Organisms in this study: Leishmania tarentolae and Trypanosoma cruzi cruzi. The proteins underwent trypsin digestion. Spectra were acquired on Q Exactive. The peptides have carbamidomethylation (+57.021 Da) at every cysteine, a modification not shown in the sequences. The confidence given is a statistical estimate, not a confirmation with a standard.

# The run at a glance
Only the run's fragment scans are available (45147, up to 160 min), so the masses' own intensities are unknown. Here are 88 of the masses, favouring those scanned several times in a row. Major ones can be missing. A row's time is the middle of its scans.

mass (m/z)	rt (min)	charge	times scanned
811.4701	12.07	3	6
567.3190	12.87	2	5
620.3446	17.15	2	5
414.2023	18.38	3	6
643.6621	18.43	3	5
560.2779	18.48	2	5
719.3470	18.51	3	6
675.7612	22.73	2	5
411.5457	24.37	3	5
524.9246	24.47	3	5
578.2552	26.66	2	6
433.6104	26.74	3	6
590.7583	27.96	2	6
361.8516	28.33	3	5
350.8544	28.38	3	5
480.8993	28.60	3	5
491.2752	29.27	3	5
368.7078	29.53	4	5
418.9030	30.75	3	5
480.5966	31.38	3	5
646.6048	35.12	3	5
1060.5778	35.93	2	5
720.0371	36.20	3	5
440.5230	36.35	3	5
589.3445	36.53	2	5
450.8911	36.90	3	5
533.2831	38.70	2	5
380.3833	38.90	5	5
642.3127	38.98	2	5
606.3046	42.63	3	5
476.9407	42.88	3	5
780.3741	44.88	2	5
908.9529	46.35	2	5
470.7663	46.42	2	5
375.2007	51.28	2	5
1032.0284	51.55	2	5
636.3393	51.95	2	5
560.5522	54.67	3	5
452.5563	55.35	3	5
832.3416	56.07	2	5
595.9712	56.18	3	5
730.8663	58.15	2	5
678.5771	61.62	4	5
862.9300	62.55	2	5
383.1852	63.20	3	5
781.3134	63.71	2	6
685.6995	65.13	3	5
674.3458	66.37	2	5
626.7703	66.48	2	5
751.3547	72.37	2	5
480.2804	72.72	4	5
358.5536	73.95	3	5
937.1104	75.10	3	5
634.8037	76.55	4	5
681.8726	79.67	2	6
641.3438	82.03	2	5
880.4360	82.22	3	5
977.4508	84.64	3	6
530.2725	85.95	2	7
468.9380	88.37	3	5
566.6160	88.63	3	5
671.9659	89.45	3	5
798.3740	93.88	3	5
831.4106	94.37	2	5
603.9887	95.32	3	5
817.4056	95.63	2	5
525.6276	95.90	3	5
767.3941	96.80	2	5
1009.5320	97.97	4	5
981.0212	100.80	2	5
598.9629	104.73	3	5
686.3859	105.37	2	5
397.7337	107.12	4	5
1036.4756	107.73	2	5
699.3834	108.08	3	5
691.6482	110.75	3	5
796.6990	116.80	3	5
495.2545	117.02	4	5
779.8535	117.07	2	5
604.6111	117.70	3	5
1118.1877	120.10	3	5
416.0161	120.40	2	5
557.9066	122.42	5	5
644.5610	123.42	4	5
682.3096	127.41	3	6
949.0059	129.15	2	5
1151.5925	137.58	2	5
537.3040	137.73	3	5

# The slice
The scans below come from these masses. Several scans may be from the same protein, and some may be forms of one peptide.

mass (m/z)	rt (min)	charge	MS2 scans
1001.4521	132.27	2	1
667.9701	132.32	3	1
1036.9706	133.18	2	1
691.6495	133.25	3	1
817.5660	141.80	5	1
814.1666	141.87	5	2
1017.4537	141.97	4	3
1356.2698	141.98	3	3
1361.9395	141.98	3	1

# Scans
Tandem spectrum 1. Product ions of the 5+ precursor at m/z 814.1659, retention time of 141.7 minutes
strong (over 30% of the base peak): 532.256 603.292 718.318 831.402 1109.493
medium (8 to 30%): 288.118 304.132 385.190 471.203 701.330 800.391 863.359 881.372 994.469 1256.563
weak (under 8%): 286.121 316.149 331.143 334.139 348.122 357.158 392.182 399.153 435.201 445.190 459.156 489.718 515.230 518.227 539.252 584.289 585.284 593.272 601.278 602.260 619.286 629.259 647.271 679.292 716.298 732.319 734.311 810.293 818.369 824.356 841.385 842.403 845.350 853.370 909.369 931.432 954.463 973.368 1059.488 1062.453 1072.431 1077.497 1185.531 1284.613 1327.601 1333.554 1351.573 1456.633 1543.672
Labelled peaks:
| m/z | ion |
|---|---|
| 435.201 | y3 +MER |
| 532.256 | y4 +P |
| 603.292 | y5 +A |
| 718.318 | y6 +D |
| 831.402 | y7 +L |
| 994.469 | y8 +Y |
| 1109.493 | y9 +D |
| 1256.563 | y10 +F |
| 1327.601 | y11 +A |
| 1456.633 | y12 +E |
| 1543.672 | y13 +S |
| 304.132 | b3 +AMT |
| 518.227 | b5 +VD |
| 647.271 | b6 +E |
| 734.311 | b7 +S |
| 881.372 | b8 +F |
| 1077.497 | b10 +PV |
| 1351.573 | b12 +CN |
| 515.230 | y4-NH3 |
| 585.284 | y5-H2O |
| 286.121 | b3-H2O |
| 385.190 | b4-H2O |
| 629.259 | b6-H2O |
| 716.298 | b7-H2O |
| 863.359 | b8-H2O |
| 1059.488 | b10-H2O |
| 1333.554 | b12-H2O |
| 288.118 | internal SEA |
| 316.149 | internal TVD |
| 331.143 | internal CAV |
| 334.139 | internal AFD |
| 348.122 | internal MES |
| 357.158 | internal PVC |
| 392.182 | internal DYL |
| 445.190 | internal TVDE |
| 471.203 | internal PVCN |
| 539.252 | internal FDYL |
| 584.289 | internal PVCNI |
Best match: AMTVDESFPVCNIGAEICAVVMESEAFDYLDAPMER 99%
Protein: Pyruvate dehydrogenase E1 component subunit beta (C3747_20g79, A0A2V2XA32, Trypanosoma cruzi)

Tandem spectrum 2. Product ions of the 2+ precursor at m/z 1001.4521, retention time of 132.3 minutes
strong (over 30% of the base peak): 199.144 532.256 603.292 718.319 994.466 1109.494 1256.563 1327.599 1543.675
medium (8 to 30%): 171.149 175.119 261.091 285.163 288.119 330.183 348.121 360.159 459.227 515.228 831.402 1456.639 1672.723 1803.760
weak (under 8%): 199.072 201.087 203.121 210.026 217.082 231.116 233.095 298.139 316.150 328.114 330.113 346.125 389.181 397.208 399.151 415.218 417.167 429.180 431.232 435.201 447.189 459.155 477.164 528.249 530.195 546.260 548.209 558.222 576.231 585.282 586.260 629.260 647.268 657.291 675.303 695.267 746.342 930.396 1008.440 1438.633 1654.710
Against scan 1, the neutral mass is about 2064.90 Da lighter. Recurring here: scan 1's y6, y7, y8, y9, y10, y11, y12 and y13.
Labelled peaks:
| m/z | ion |
|---|---|
| 175.119 | y1 +R |
| 435.201 | y3 +ME |
| 532.256 | y4 +P |
| 603.292 | y5 +A |
| 718.319 | y6 +D |
| 831.402 | y7 +L |
| 994.466 | y8 +Y |
| 1109.494 | y9 +D |
| 1256.563 | y10 +F |
| 1327.599 | y11 +A |
| 1456.639 | y12 +E |
| 1543.675 | y13 +S |
| 1672.723 | y14 +E |
| 1803.760 | y15 +M |
| 199.144 | b2 +VV |
| 330.183 | b3 +M |
| 459.227 | b4 +E |
| 546.260 | b5 +S |
| 675.303 | b6 +E |
| 746.342 | b7 +A |
| 1008.440 | b9 +FD |
| 515.228 | y4-NH3 |
| 585.282 | y5-H2O |
| 586.260 | y5-NH3 |
| 1438.633 | y12-H2O |
| 1654.710 | y14-H2O |
| 528.249 | b5-H2O |
| 657.291 | b6-H2O |
| 171.149 | a2 |
| 431.232 | a4 |
| 199.072 | internal ES-H2O |
| 201.087 | internal EA |
| 203.121 | internal VM-CO |
| 217.082 | internal ES |
| 231.116 | internal VM |
| 233.095 | internal ME-CO |
| 261.091 | internal ME |
| 288.119 | internal SEA |
| 328.114 | internal ESE-H2O |
| 330.113 | internal MES-H2O |
| 346.125 | internal ESE |
| 348.121 | internal MES |
| 360.159 | internal VME |
| 397.208 | internal LDAP |
| 429.180 | internal APME |
| 447.189 | internal VMES |
| 477.164 | internal MESE |
Best match: VVMESEAFDYLDAPMER 99%
Protein: Pyruvate dehydrogenase E1 component subunit beta (C3747_20g79, A0A2V2XA32, Trypanosoma cruzi)

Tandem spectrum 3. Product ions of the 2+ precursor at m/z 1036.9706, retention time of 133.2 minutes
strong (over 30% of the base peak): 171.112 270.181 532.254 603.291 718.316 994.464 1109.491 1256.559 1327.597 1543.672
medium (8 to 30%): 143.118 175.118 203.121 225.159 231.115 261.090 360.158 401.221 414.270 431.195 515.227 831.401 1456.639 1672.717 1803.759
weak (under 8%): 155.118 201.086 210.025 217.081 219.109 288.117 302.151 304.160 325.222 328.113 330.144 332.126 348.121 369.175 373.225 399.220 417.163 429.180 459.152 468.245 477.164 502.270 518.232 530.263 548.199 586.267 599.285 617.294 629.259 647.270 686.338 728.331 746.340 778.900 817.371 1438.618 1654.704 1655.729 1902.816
Compared with scan 2, this peptide measures about 71.04 Da heavier. Shared peaks include that scan's y8, y9, y10, y11, y12, y13, y14 and y15. Shifted by that mass: that scan's b2 to 270.181 (b3 here), b3 to 401.221 (b4 here), b4 to 530.263 (b5 here), b5 to 617.294 (b6 here), b6 to 746.340 (b7 here).
Labelled peaks:
| m/z | ion |
|---|---|
| 175.118 | y1 +R |
| 304.160 | y2 +E |
| 532.254 | y4 +PM |
| 603.291 | y5 +A |
| 718.316 | y6 +D |
| 831.401 | y7 +L |
| 994.464 | y8 +Y |
| 1109.491 | y9 +D |
| 1256.559 | y10 +F |
| 1327.597 | y11 +A |
| 1456.639 | y12 +E |
| 1543.672 | y13 +S |
| 1672.717 | y14 +E |
| 1803.759 | y15 +M |
| 1902.816 | y16 +V |
| 171.112 | b2 +AV |
| 270.181 | b3 +V |
| 401.221 | b4 +M |
| 530.263 | b5 +E |
| 617.294 | b6 +S |
| 746.340 | b7 +E |
| 817.371 | b8 +A |
| 515.227 | y4-NH3 |
| 586.267 | y5-NH3 |
| 1438.618 | y12-H2O |
| 1654.704 | y14-H2O |
| 599.285 | b6-H2O |
| 728.331 | b7-H2O |
| 143.118 | a2 |
| 373.225 | a4 |
| 502.270 | a5 |
| 201.086 | internal EA |
| 203.121 | internal VM-CO |
| 217.081 | internal ES |
| 231.115 | internal VM |
| 261.090 | internal ME |
| 288.117 | internal SEA |
| 348.121 | internal MES |
| 360.158 | internal VME |
| 417.163 | internal ESEA |
| 429.180 | internal APME |
| 477.164 | internal MESE |
Best match: AVVMESEAFDYLDAPMER 99%
Protein: Pyruvate dehydrogenase E1 component subunit beta (C3747_20g79, A0A2V2XA32, Trypanosoma cruzi)

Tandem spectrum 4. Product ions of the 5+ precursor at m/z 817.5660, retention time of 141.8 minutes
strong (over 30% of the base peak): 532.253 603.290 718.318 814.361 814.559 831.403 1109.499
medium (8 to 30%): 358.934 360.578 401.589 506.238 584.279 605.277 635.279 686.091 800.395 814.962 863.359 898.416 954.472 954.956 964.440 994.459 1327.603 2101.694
Labelled peaks:
| m/z | ion |
|---|---|
| 532.253 | y4 |
| 603.290 | y5 +A |
| 718.318 | y6 +D |
| 831.403 | y7 +L |
| 994.459 | y8 +Y |
| 1109.499 | y9 +D |
| 1327.603 | y11 +AF |
| 863.359 | b8-H2O |
Best match: AMTVDESFPVCNIGAEICAVVM[Oxidation]ESEAFDYLDAPMER via the M+1 peak 55%
Protein: Pyruvate dehydrogenase E1 component subunit beta (C3747_20g79, A0A2V2XA32, Trypanosoma cruzi), if the peptide is right

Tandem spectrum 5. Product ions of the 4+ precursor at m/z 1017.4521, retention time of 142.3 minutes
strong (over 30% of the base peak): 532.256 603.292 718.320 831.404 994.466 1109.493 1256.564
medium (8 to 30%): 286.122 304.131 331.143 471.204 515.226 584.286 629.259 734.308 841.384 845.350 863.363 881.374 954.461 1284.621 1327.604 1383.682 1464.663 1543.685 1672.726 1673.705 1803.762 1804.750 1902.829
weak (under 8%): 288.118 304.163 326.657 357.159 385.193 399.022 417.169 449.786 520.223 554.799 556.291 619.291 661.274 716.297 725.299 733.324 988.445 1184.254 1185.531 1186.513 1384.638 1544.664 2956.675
The same neutral mass as scan 1, at another charge. Shared peaks include that scan's y5, y6, y7, y8, y9, y10, y11 and y13.
Labelled peaks:
| m/z | ion |
|---|---|
| 304.163 | y2 +ER |
| 532.256 | y4 +PM |
| 603.292 | y5 +A |
| 718.320 | y6 +D |
| 831.404 | y7 +L |
| 994.466 | y8 +Y |
| 1109.493 | y9 +D |
| 1256.564 | y10 +F |
| 1327.604 | y11 +A |
| 1543.685 | y13 +SE |
| 1672.726 | y14 +E |
| 1803.762 | y15 +M |
| 1902.829 | y16 +V |
| 304.131 | b3 +AMT |
| 734.308 | b7 |
| 881.374 | b8 +F |
| 1464.663 | b13 |
| 515.226 | y4-NH3 |
| 286.122 | b3-H2O |
| 385.193 | b4-H2O |
| 629.259 | b6-H2O |
| 716.297 | b7-H2O |
| 863.363 | b8-H2O |
| 288.118 | internal SEA |
| 331.143 | internal CAV |
| 357.159 | internal PVC |
| 471.204 | internal PVCN |
| 584.286 | internal PVCNI |
Best match: AMTVDESFPVCNIGAEICAVVMESEAFDYLDAPMER 90%
Protein: Pyruvate dehydrogenase E1 component subunit beta (C3747_20g79, A0A2V2XA32, Trypanosoma cruzi)

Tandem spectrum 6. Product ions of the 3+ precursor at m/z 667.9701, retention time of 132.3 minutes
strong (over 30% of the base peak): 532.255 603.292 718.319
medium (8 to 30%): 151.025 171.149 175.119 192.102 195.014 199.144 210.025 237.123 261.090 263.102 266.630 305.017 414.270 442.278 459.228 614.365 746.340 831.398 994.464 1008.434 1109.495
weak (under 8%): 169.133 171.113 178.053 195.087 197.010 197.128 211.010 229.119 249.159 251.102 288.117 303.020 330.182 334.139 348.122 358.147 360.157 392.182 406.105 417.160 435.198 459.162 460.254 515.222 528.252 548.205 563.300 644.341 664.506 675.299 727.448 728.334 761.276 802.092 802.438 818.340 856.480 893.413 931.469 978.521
Same neutral mass as scan 2, at another charge and at about the same time. Recurring here: that scan's y1, y3, y4, y5, y6, y7, y8 and y9.
Labelled peaks:
| m/z | ion |
|---|---|
| 175.119 | y1 +R |
| 435.198 | y3 +ME |
| 532.255 | y4 +P |
| 266.630 | y4^2 |
| 603.292 | y5 +A |
| 718.319 | y6 +D |
| 831.398 | y7 +L |
| 994.464 | y8 +Y |
| 1109.495 | y9 +D |
| 199.144 | b2 +VV |
| 330.182 | b3 +M |
| 459.228 | b4 +E |
| 675.299 | b6 +SE |
| 746.340 | b7 +A |
| 893.413 | b8 +F |
| 1008.434 | b9 +D |
| 515.222 | y4-NH3 |
| 528.252 | b5-H2O |
| 728.334 | b7-H2O |
| 171.149 | a2 |
| 229.119 | internal LD |
| 261.090 | internal ME |
| 263.102 | internal FD |
| 288.117 | internal SEA |
| 334.139 | internal AFD |
| 348.122 | internal MES |
| 360.157 | internal VME |
| 392.182 | internal DYL |
| 417.160 | internal ESEA |
Best match: VVMESEAFDYLDAPMER 99%
Protein: Pyruvate dehydrogenase E1 component subunit beta (C3747_20g79, A0A2V2XA32, Trypanosoma cruzi)

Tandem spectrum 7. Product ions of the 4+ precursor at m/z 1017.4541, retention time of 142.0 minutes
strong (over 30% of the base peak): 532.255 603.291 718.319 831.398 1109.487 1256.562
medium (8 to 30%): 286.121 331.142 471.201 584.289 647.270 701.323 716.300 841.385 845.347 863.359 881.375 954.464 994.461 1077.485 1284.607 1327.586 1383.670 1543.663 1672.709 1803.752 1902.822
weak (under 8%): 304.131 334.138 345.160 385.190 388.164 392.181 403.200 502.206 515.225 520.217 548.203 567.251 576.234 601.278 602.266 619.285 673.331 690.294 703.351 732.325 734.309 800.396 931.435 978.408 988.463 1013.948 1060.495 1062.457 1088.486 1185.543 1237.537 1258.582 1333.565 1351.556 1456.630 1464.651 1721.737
The same neutral mass as scan 1, in a different charge state and at about the same time. Recurring here: scan 1's y6, y7, y8, y9, y10, y11, y12 and y13.
Labelled peaks:
| m/z | ion |
|---|---|
| 532.255 | y4 |
| 603.291 | y5 +A |
| 718.319 | y6 +D |
| 831.398 | y7 +L |
| 994.461 | y8 +Y |
| 1109.487 | y9 +D |
| 1256.562 | y10 +F |
| 1327.586 | y11 +A |
| 1456.630 | y12 +E |
| 1543.663 | y13 +S |
| 1672.709 | y14 +E |
| 1803.752 | y15 +M |
| 1902.822 | y16 +V |
| 304.131 | b3 +AMT |
| 403.200 | b4 +V |
| 647.270 | b6 +DE |
| 734.309 | b7 +S |
| 881.375 | b8 +F |
| 978.408 | b9 +P |
| 1077.485 | b10 +V |
| 1237.537 | b11 +C |
| 1351.556 | b12 +N |
| 1464.651 | b13 +I |
| 1721.737 | b16 +GAE |
| 515.225 | y4-NH3 |
| 286.121 | b3-H2O |
| 385.190 | b4-H2O |
| 716.300 | b7-H2O |
| 863.359 | b8-H2O |
| 1333.565 | b12-H2O |
| 331.142 | internal CAV |
| 334.138 | internal AFD |
| 345.160 | internal ICA |
| 388.164 | internal CNI |
| 392.181 | internal DYL |
| 471.201 | internal PVCN |
| 584.289 | internal PVCNI |
Best match: AMTVDESFPVCNIGAEICAVVMESEAFDYLDAPMER 99%
Protein: Pyruvate dehydrogenase E1 component subunit beta (C3747_20g79, A0A2V2XA32, Trypanosoma cruzi)

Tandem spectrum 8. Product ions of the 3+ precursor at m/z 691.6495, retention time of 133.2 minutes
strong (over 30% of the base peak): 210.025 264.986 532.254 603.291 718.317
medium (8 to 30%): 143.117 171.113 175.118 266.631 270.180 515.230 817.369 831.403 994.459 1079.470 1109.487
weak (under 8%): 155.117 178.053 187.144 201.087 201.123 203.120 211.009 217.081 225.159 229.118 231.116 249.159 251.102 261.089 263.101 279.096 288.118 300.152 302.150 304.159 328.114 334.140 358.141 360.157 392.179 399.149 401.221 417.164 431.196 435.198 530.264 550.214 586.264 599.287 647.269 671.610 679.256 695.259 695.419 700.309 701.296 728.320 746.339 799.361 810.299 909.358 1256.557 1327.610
The same neutral mass as scan 3, in a different charge state and at about the same time. The peaks in common include scan 3's y2, y4, y5, y6, y7, y8, y9 and y10.
Labelled peaks:
| m/z | ion |
|---|---|
| 175.118 | y1 +R |
| 304.159 | y2 +E |
| 435.198 | y3 +M |
| 532.254 | y4 +P |
| 266.631 | y4^2 |
| 603.291 | y5 +A |
| 302.150 | y5^2 |
| 718.317 | y6 +D |
| 831.403 | y7 +L |
| 994.459 | y8 +Y |
| 1109.487 | y9 +D |
| 1256.557 | y10 +F |
| 171.113 | b2 +AV |
| 270.180 | b3 +V |
| 401.221 | b4 +M |
| 530.264 | b5 +E |
| 746.339 | b7 +SE |
| 817.369 | b8 +A |
| 1079.470 | b10 +FD |
| 515.230 | y4-NH3 |
| 586.264 | y5-NH3 |
| 700.309 | y6-H2O |
| 701.296 | y6-NH3 |
| 599.287 | b6-H2O |
| 728.320 | b7-H2O |
| 799.361 | b8-H2O |
| 143.117 | a2 |
| 201.087 | internal EA |
| 201.123 | internal LD-CO |
| 203.120 | internal VM-CO |
| 217.081 | internal ES |
| 229.118 | internal LD |
| 231.116 | internal VM |
| 251.102 | internal DY-CO |
| 261.089 | internal ME |
| 263.101 | internal FD |
| 279.096 | internal DY |
| 288.118 | internal SEA |
| 334.140 | internal AFD |
| 358.141 | internal PME |
| 360.157 | internal VME |
| 392.179 | internal DYL |
| 417.164 | internal ESEA |
Best match: AVVMESEAFDYLDAPMER 99%
Protein: Pyruvate dehydrogenase E1 component subunit beta (C3747_20g79, A0A2V2XA32, Trypanosoma cruzi)

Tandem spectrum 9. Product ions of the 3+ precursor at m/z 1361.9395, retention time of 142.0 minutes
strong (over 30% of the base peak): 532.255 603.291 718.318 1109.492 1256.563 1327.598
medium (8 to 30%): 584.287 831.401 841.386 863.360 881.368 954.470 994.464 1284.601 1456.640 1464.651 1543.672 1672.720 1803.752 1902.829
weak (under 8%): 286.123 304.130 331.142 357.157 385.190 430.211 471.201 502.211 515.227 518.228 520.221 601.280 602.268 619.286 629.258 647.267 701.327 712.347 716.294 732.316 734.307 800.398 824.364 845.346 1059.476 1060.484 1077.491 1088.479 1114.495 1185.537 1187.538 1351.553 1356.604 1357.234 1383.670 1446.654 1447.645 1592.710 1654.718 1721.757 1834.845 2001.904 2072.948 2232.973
Labelled peaks:
| m/z | ion |
|---|---|
| 532.255 | y4 |
| 603.291 | y5 +A |
| 718.318 | y6 +D |
| 831.401 | y7 +L |
| 994.464 | y8 +Y |
| 1109.492 | y9 +D |
| 1256.563 | y10 +F |
| 1327.598 | y11 +A |
| 1456.640 | y12 +E |
| 1543.672 | y13 +S |
| 1672.720 | y14 +E |
| 304.130 | b3 +AMT |
| 518.228 | b5 +VD |
| 647.267 | b6 +E |
| 734.307 | b7 +S |
| 881.368 | b8 +F |
| 1077.491 | b10 +PV |
| 1351.553 | b12 +CN |
| 1464.651 | b13 +I |
| 1592.710 | b15 +GA |
| 1721.757 | b16 +E |
| 1834.845 | b17 +I |
| 515.227 | y4-NH3 |
| 1654.718 | y14-H2O |
| 286.123 | b3-H2O |
| 385.190 | b4-H2O |
| 629.258 | b6-H2O |
| 716.294 | b7-H2O |
| 863.360 | b8-H2O |
| 1059.476 | b10-H2O |
| 1446.654 | b13-H2O |
| 331.142 | internal CAV |
| 357.157 | internal PVC |
| 430.211 | internal CAVV |
| 471.201 | internal PVCN |
| 584.287 | internal PVCNI |
| 1060.484 | b10-H2O iso1 |
| 1447.645 | b13-H2O iso1 |
Best match: AMTVDESFPVCNIGAEICAVVM[Oxidation]ESEAFDYLDAPMER via the M+1 peak 99%
Protein: Pyruvate dehydrogenase E1 component subunit beta (C3747_20g79, A0A2V2XA32, Trypanosoma cruzi)

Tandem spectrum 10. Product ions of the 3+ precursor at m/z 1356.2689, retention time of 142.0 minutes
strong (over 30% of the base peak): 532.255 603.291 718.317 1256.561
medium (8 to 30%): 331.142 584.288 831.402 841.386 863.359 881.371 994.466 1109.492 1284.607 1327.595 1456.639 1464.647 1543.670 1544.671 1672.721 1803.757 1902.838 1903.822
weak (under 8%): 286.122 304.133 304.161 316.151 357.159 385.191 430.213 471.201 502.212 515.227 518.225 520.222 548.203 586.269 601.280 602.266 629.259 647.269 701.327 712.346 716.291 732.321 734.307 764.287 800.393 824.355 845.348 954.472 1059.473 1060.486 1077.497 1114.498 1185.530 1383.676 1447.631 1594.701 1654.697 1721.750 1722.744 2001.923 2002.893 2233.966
Same neutral mass as scan 7, at another charge and at about the same time. The peaks in common include scan 7's y9, y10, y11, y12, y13, y14, y15 and y16.
Labelled peaks:
| m/z | ion |
|---|---|
| 304.161 | y2 +ER |
| 532.255 | y4 +PM |
| 603.291 | y5 +A |
| 718.317 | y6 +D |
| 831.402 | y7 +L |
| 994.466 | y8 +Y |
| 1109.492 | y9 +D |
| 1256.561 | y10 +F |
| 1327.595 | y11 +A |
| 1456.639 | y12 +E |
| 1543.670 | y13 +S |
| 1672.721 | y14 +E |
| 1803.757 | y15 +M |
| 1902.838 | y16 +V |
| 304.133 | b3 +AMT |
| 518.225 | b5 +VD |
| 647.269 | b6 +E |
| 734.307 | b7 +S |
| 881.371 | b8 +F |
| 1077.497 | b10 +PV |
| 1464.647 | b13 +CNI |
| 1721.750 | b16 +GAE |
| 515.227 | y4-NH3 |
| 586.269 | y5-NH3 |
| 1654.697 | y14-H2O |
| 286.122 | b3-H2O |
| 385.191 | b4-H2O |
| 629.259 | b6-H2O |
| 716.291 | b7-H2O |
| 863.359 | b8-H2O |
| 1059.473 | b10-H2O |
| 1447.631 | b13-NH3 |
| 316.151 | internal TVD |
| 331.142 | internal CAV |
| 357.159 | internal PVC |
| 430.213 | internal CAVV |
| 471.201 | internal PVCN |
| 584.288 | internal PVCNI |
| 1544.671 | y13 iso1 |
| 1722.744 | b16 iso1 |
Best match: AMTVDESFPVCNIGAEICAVVMESEAFDYLDAPMER 99%
Protein: Pyruvate dehydrogenase E1 component subunit beta (C3747_20g79, A0A2V2XA32, Trypanosoma cruzi)

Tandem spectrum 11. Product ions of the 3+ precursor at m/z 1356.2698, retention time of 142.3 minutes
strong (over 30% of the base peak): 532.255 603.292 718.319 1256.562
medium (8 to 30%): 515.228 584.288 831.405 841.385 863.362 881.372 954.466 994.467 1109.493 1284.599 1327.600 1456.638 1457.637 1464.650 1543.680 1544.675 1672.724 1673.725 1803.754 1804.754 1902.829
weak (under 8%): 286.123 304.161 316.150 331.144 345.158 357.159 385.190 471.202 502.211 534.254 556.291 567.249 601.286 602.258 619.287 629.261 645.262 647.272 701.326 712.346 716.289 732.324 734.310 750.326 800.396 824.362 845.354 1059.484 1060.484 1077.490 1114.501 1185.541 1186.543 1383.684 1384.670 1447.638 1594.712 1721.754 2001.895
Same neutral mass as scan 7, in a different charge state and at about the same time. The peaks in common include scan 7's y9, y10, y11, y12, y13, y14, y15 and y16.
Labelled peaks:
| m/z | ion |
|---|---|
| 304.161 | y2 +ER |
| 532.255 | y4 +PM |
| 603.292 | y5 +A |
| 718.319 | y6 +D |
| 831.405 | y7 +L |
| 994.467 | y8 +Y |
| 1109.493 | y9 +D |
| 1256.562 | y10 +F |
| 1327.600 | y11 +A |
| 1456.638 | y12 +E |
| 1543.680 | y13 +S |
| 1672.724 | y14 +E |
| 1803.754 | y15 +M |
| 1902.829 | y16 +V |
| 2001.895 | y17 +V |
| 647.272 | b6 |
| 734.310 | b7 +S |
| 881.372 | b8 +F |
| 1077.490 | b10 +PV |
| 1464.650 | b13 +CNI |
| 1721.754 | b16 +GAE |
| 515.228 | y4-NH3 |
| 286.123 | b3-H2O |
| 385.190 | b4-H2O |
| 629.261 | b6-H2O |
| 716.289 | b7-H2O |
| 863.362 | b8-H2O |
| 1059.484 | b10-H2O |
| 316.150 | internal TVD |
| 331.144 | internal CAV |
| 345.158 | internal ICA |
| 357.159 | internal PVC |
| 471.202 | internal PVCN |
| 584.288 | internal PVCNI |
| 1060.484 | b10-H2O iso1 |
| 1457.637 | y12 iso1 |
| 1544.675 | y13 iso1 |
| 1673.725 | y14 iso1 |
| 1804.754 | y15 iso1 |
Best match: AMTVDESFPVCNIGAEICAVVMESEAFDYLDAPMER 99%
Protein: Pyruvate dehydrogenase E1 component subunit beta (C3747_20g79, A0A2V2XA32, Trypanosoma cruzi)

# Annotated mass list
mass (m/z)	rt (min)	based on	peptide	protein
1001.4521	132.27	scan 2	VVMESEAFDYLDAPMER	Pyruvate dehydrogenase E1 component subunit beta (A0A2V2XA32)
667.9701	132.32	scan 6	VVMESEAFDYLDAPMER	Pyruvate dehydrogenase E1 component subunit beta (A0A2V2XA32)
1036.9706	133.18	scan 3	AVVMESEAFDYLDAPMER	Pyruvate dehydrogenase E1 component subunit beta (A0A2V2XA32)
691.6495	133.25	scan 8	AVVMESEAFDYLDAPMER	Pyruvate dehydrogenase E1 component subunit beta (A0A2V2XA32)
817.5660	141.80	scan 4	AMTVDESFPVCNIGAEICAVVM[Oxidation]ESEAFDYLDAPMER via the M+1 peak (uncertain)	Pyruvate dehydrogenase E1 component subunit beta (A0A2V2XA32), if the peptide is right
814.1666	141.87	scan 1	AMTVDESFPVCNIGAEICAVVMESEAFDYLDAPMER	Pyruvate dehydrogenase E1 component subunit beta (A0A2V2XA32)
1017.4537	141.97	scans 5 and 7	AMTVDESFPVCNIGAEICAVVMESEAFDYLDAPMER	Pyruvate dehydrogenase E1 component subunit beta (A0A2V2XA32)
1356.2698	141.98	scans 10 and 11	AMTVDESFPVCNIGAEICAVVMESEAFDYLDAPMER	Pyruvate dehydrogenase E1 component subunit beta (A0A2V2XA32)
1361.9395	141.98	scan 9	AMTVDESFPVCNIGAEICAVVM[Oxidation]ESEAFDYLDAPMER via the M+1 peak	Pyruvate dehydrogenase E1 component subunit beta (A0A2V2XA32)

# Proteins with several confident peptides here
- Scans 1, 2, 3, 5, 6, 7, 8, 9, 10 and 11: 3 peptides of Pyruvate dehydrogenase E1 component subunit beta (C3747_20g79, A0A2V2XA32, Trypanosoma cruzi). These scans cover residues 278-313 of its 347 residues. Scan 4 may belong here too.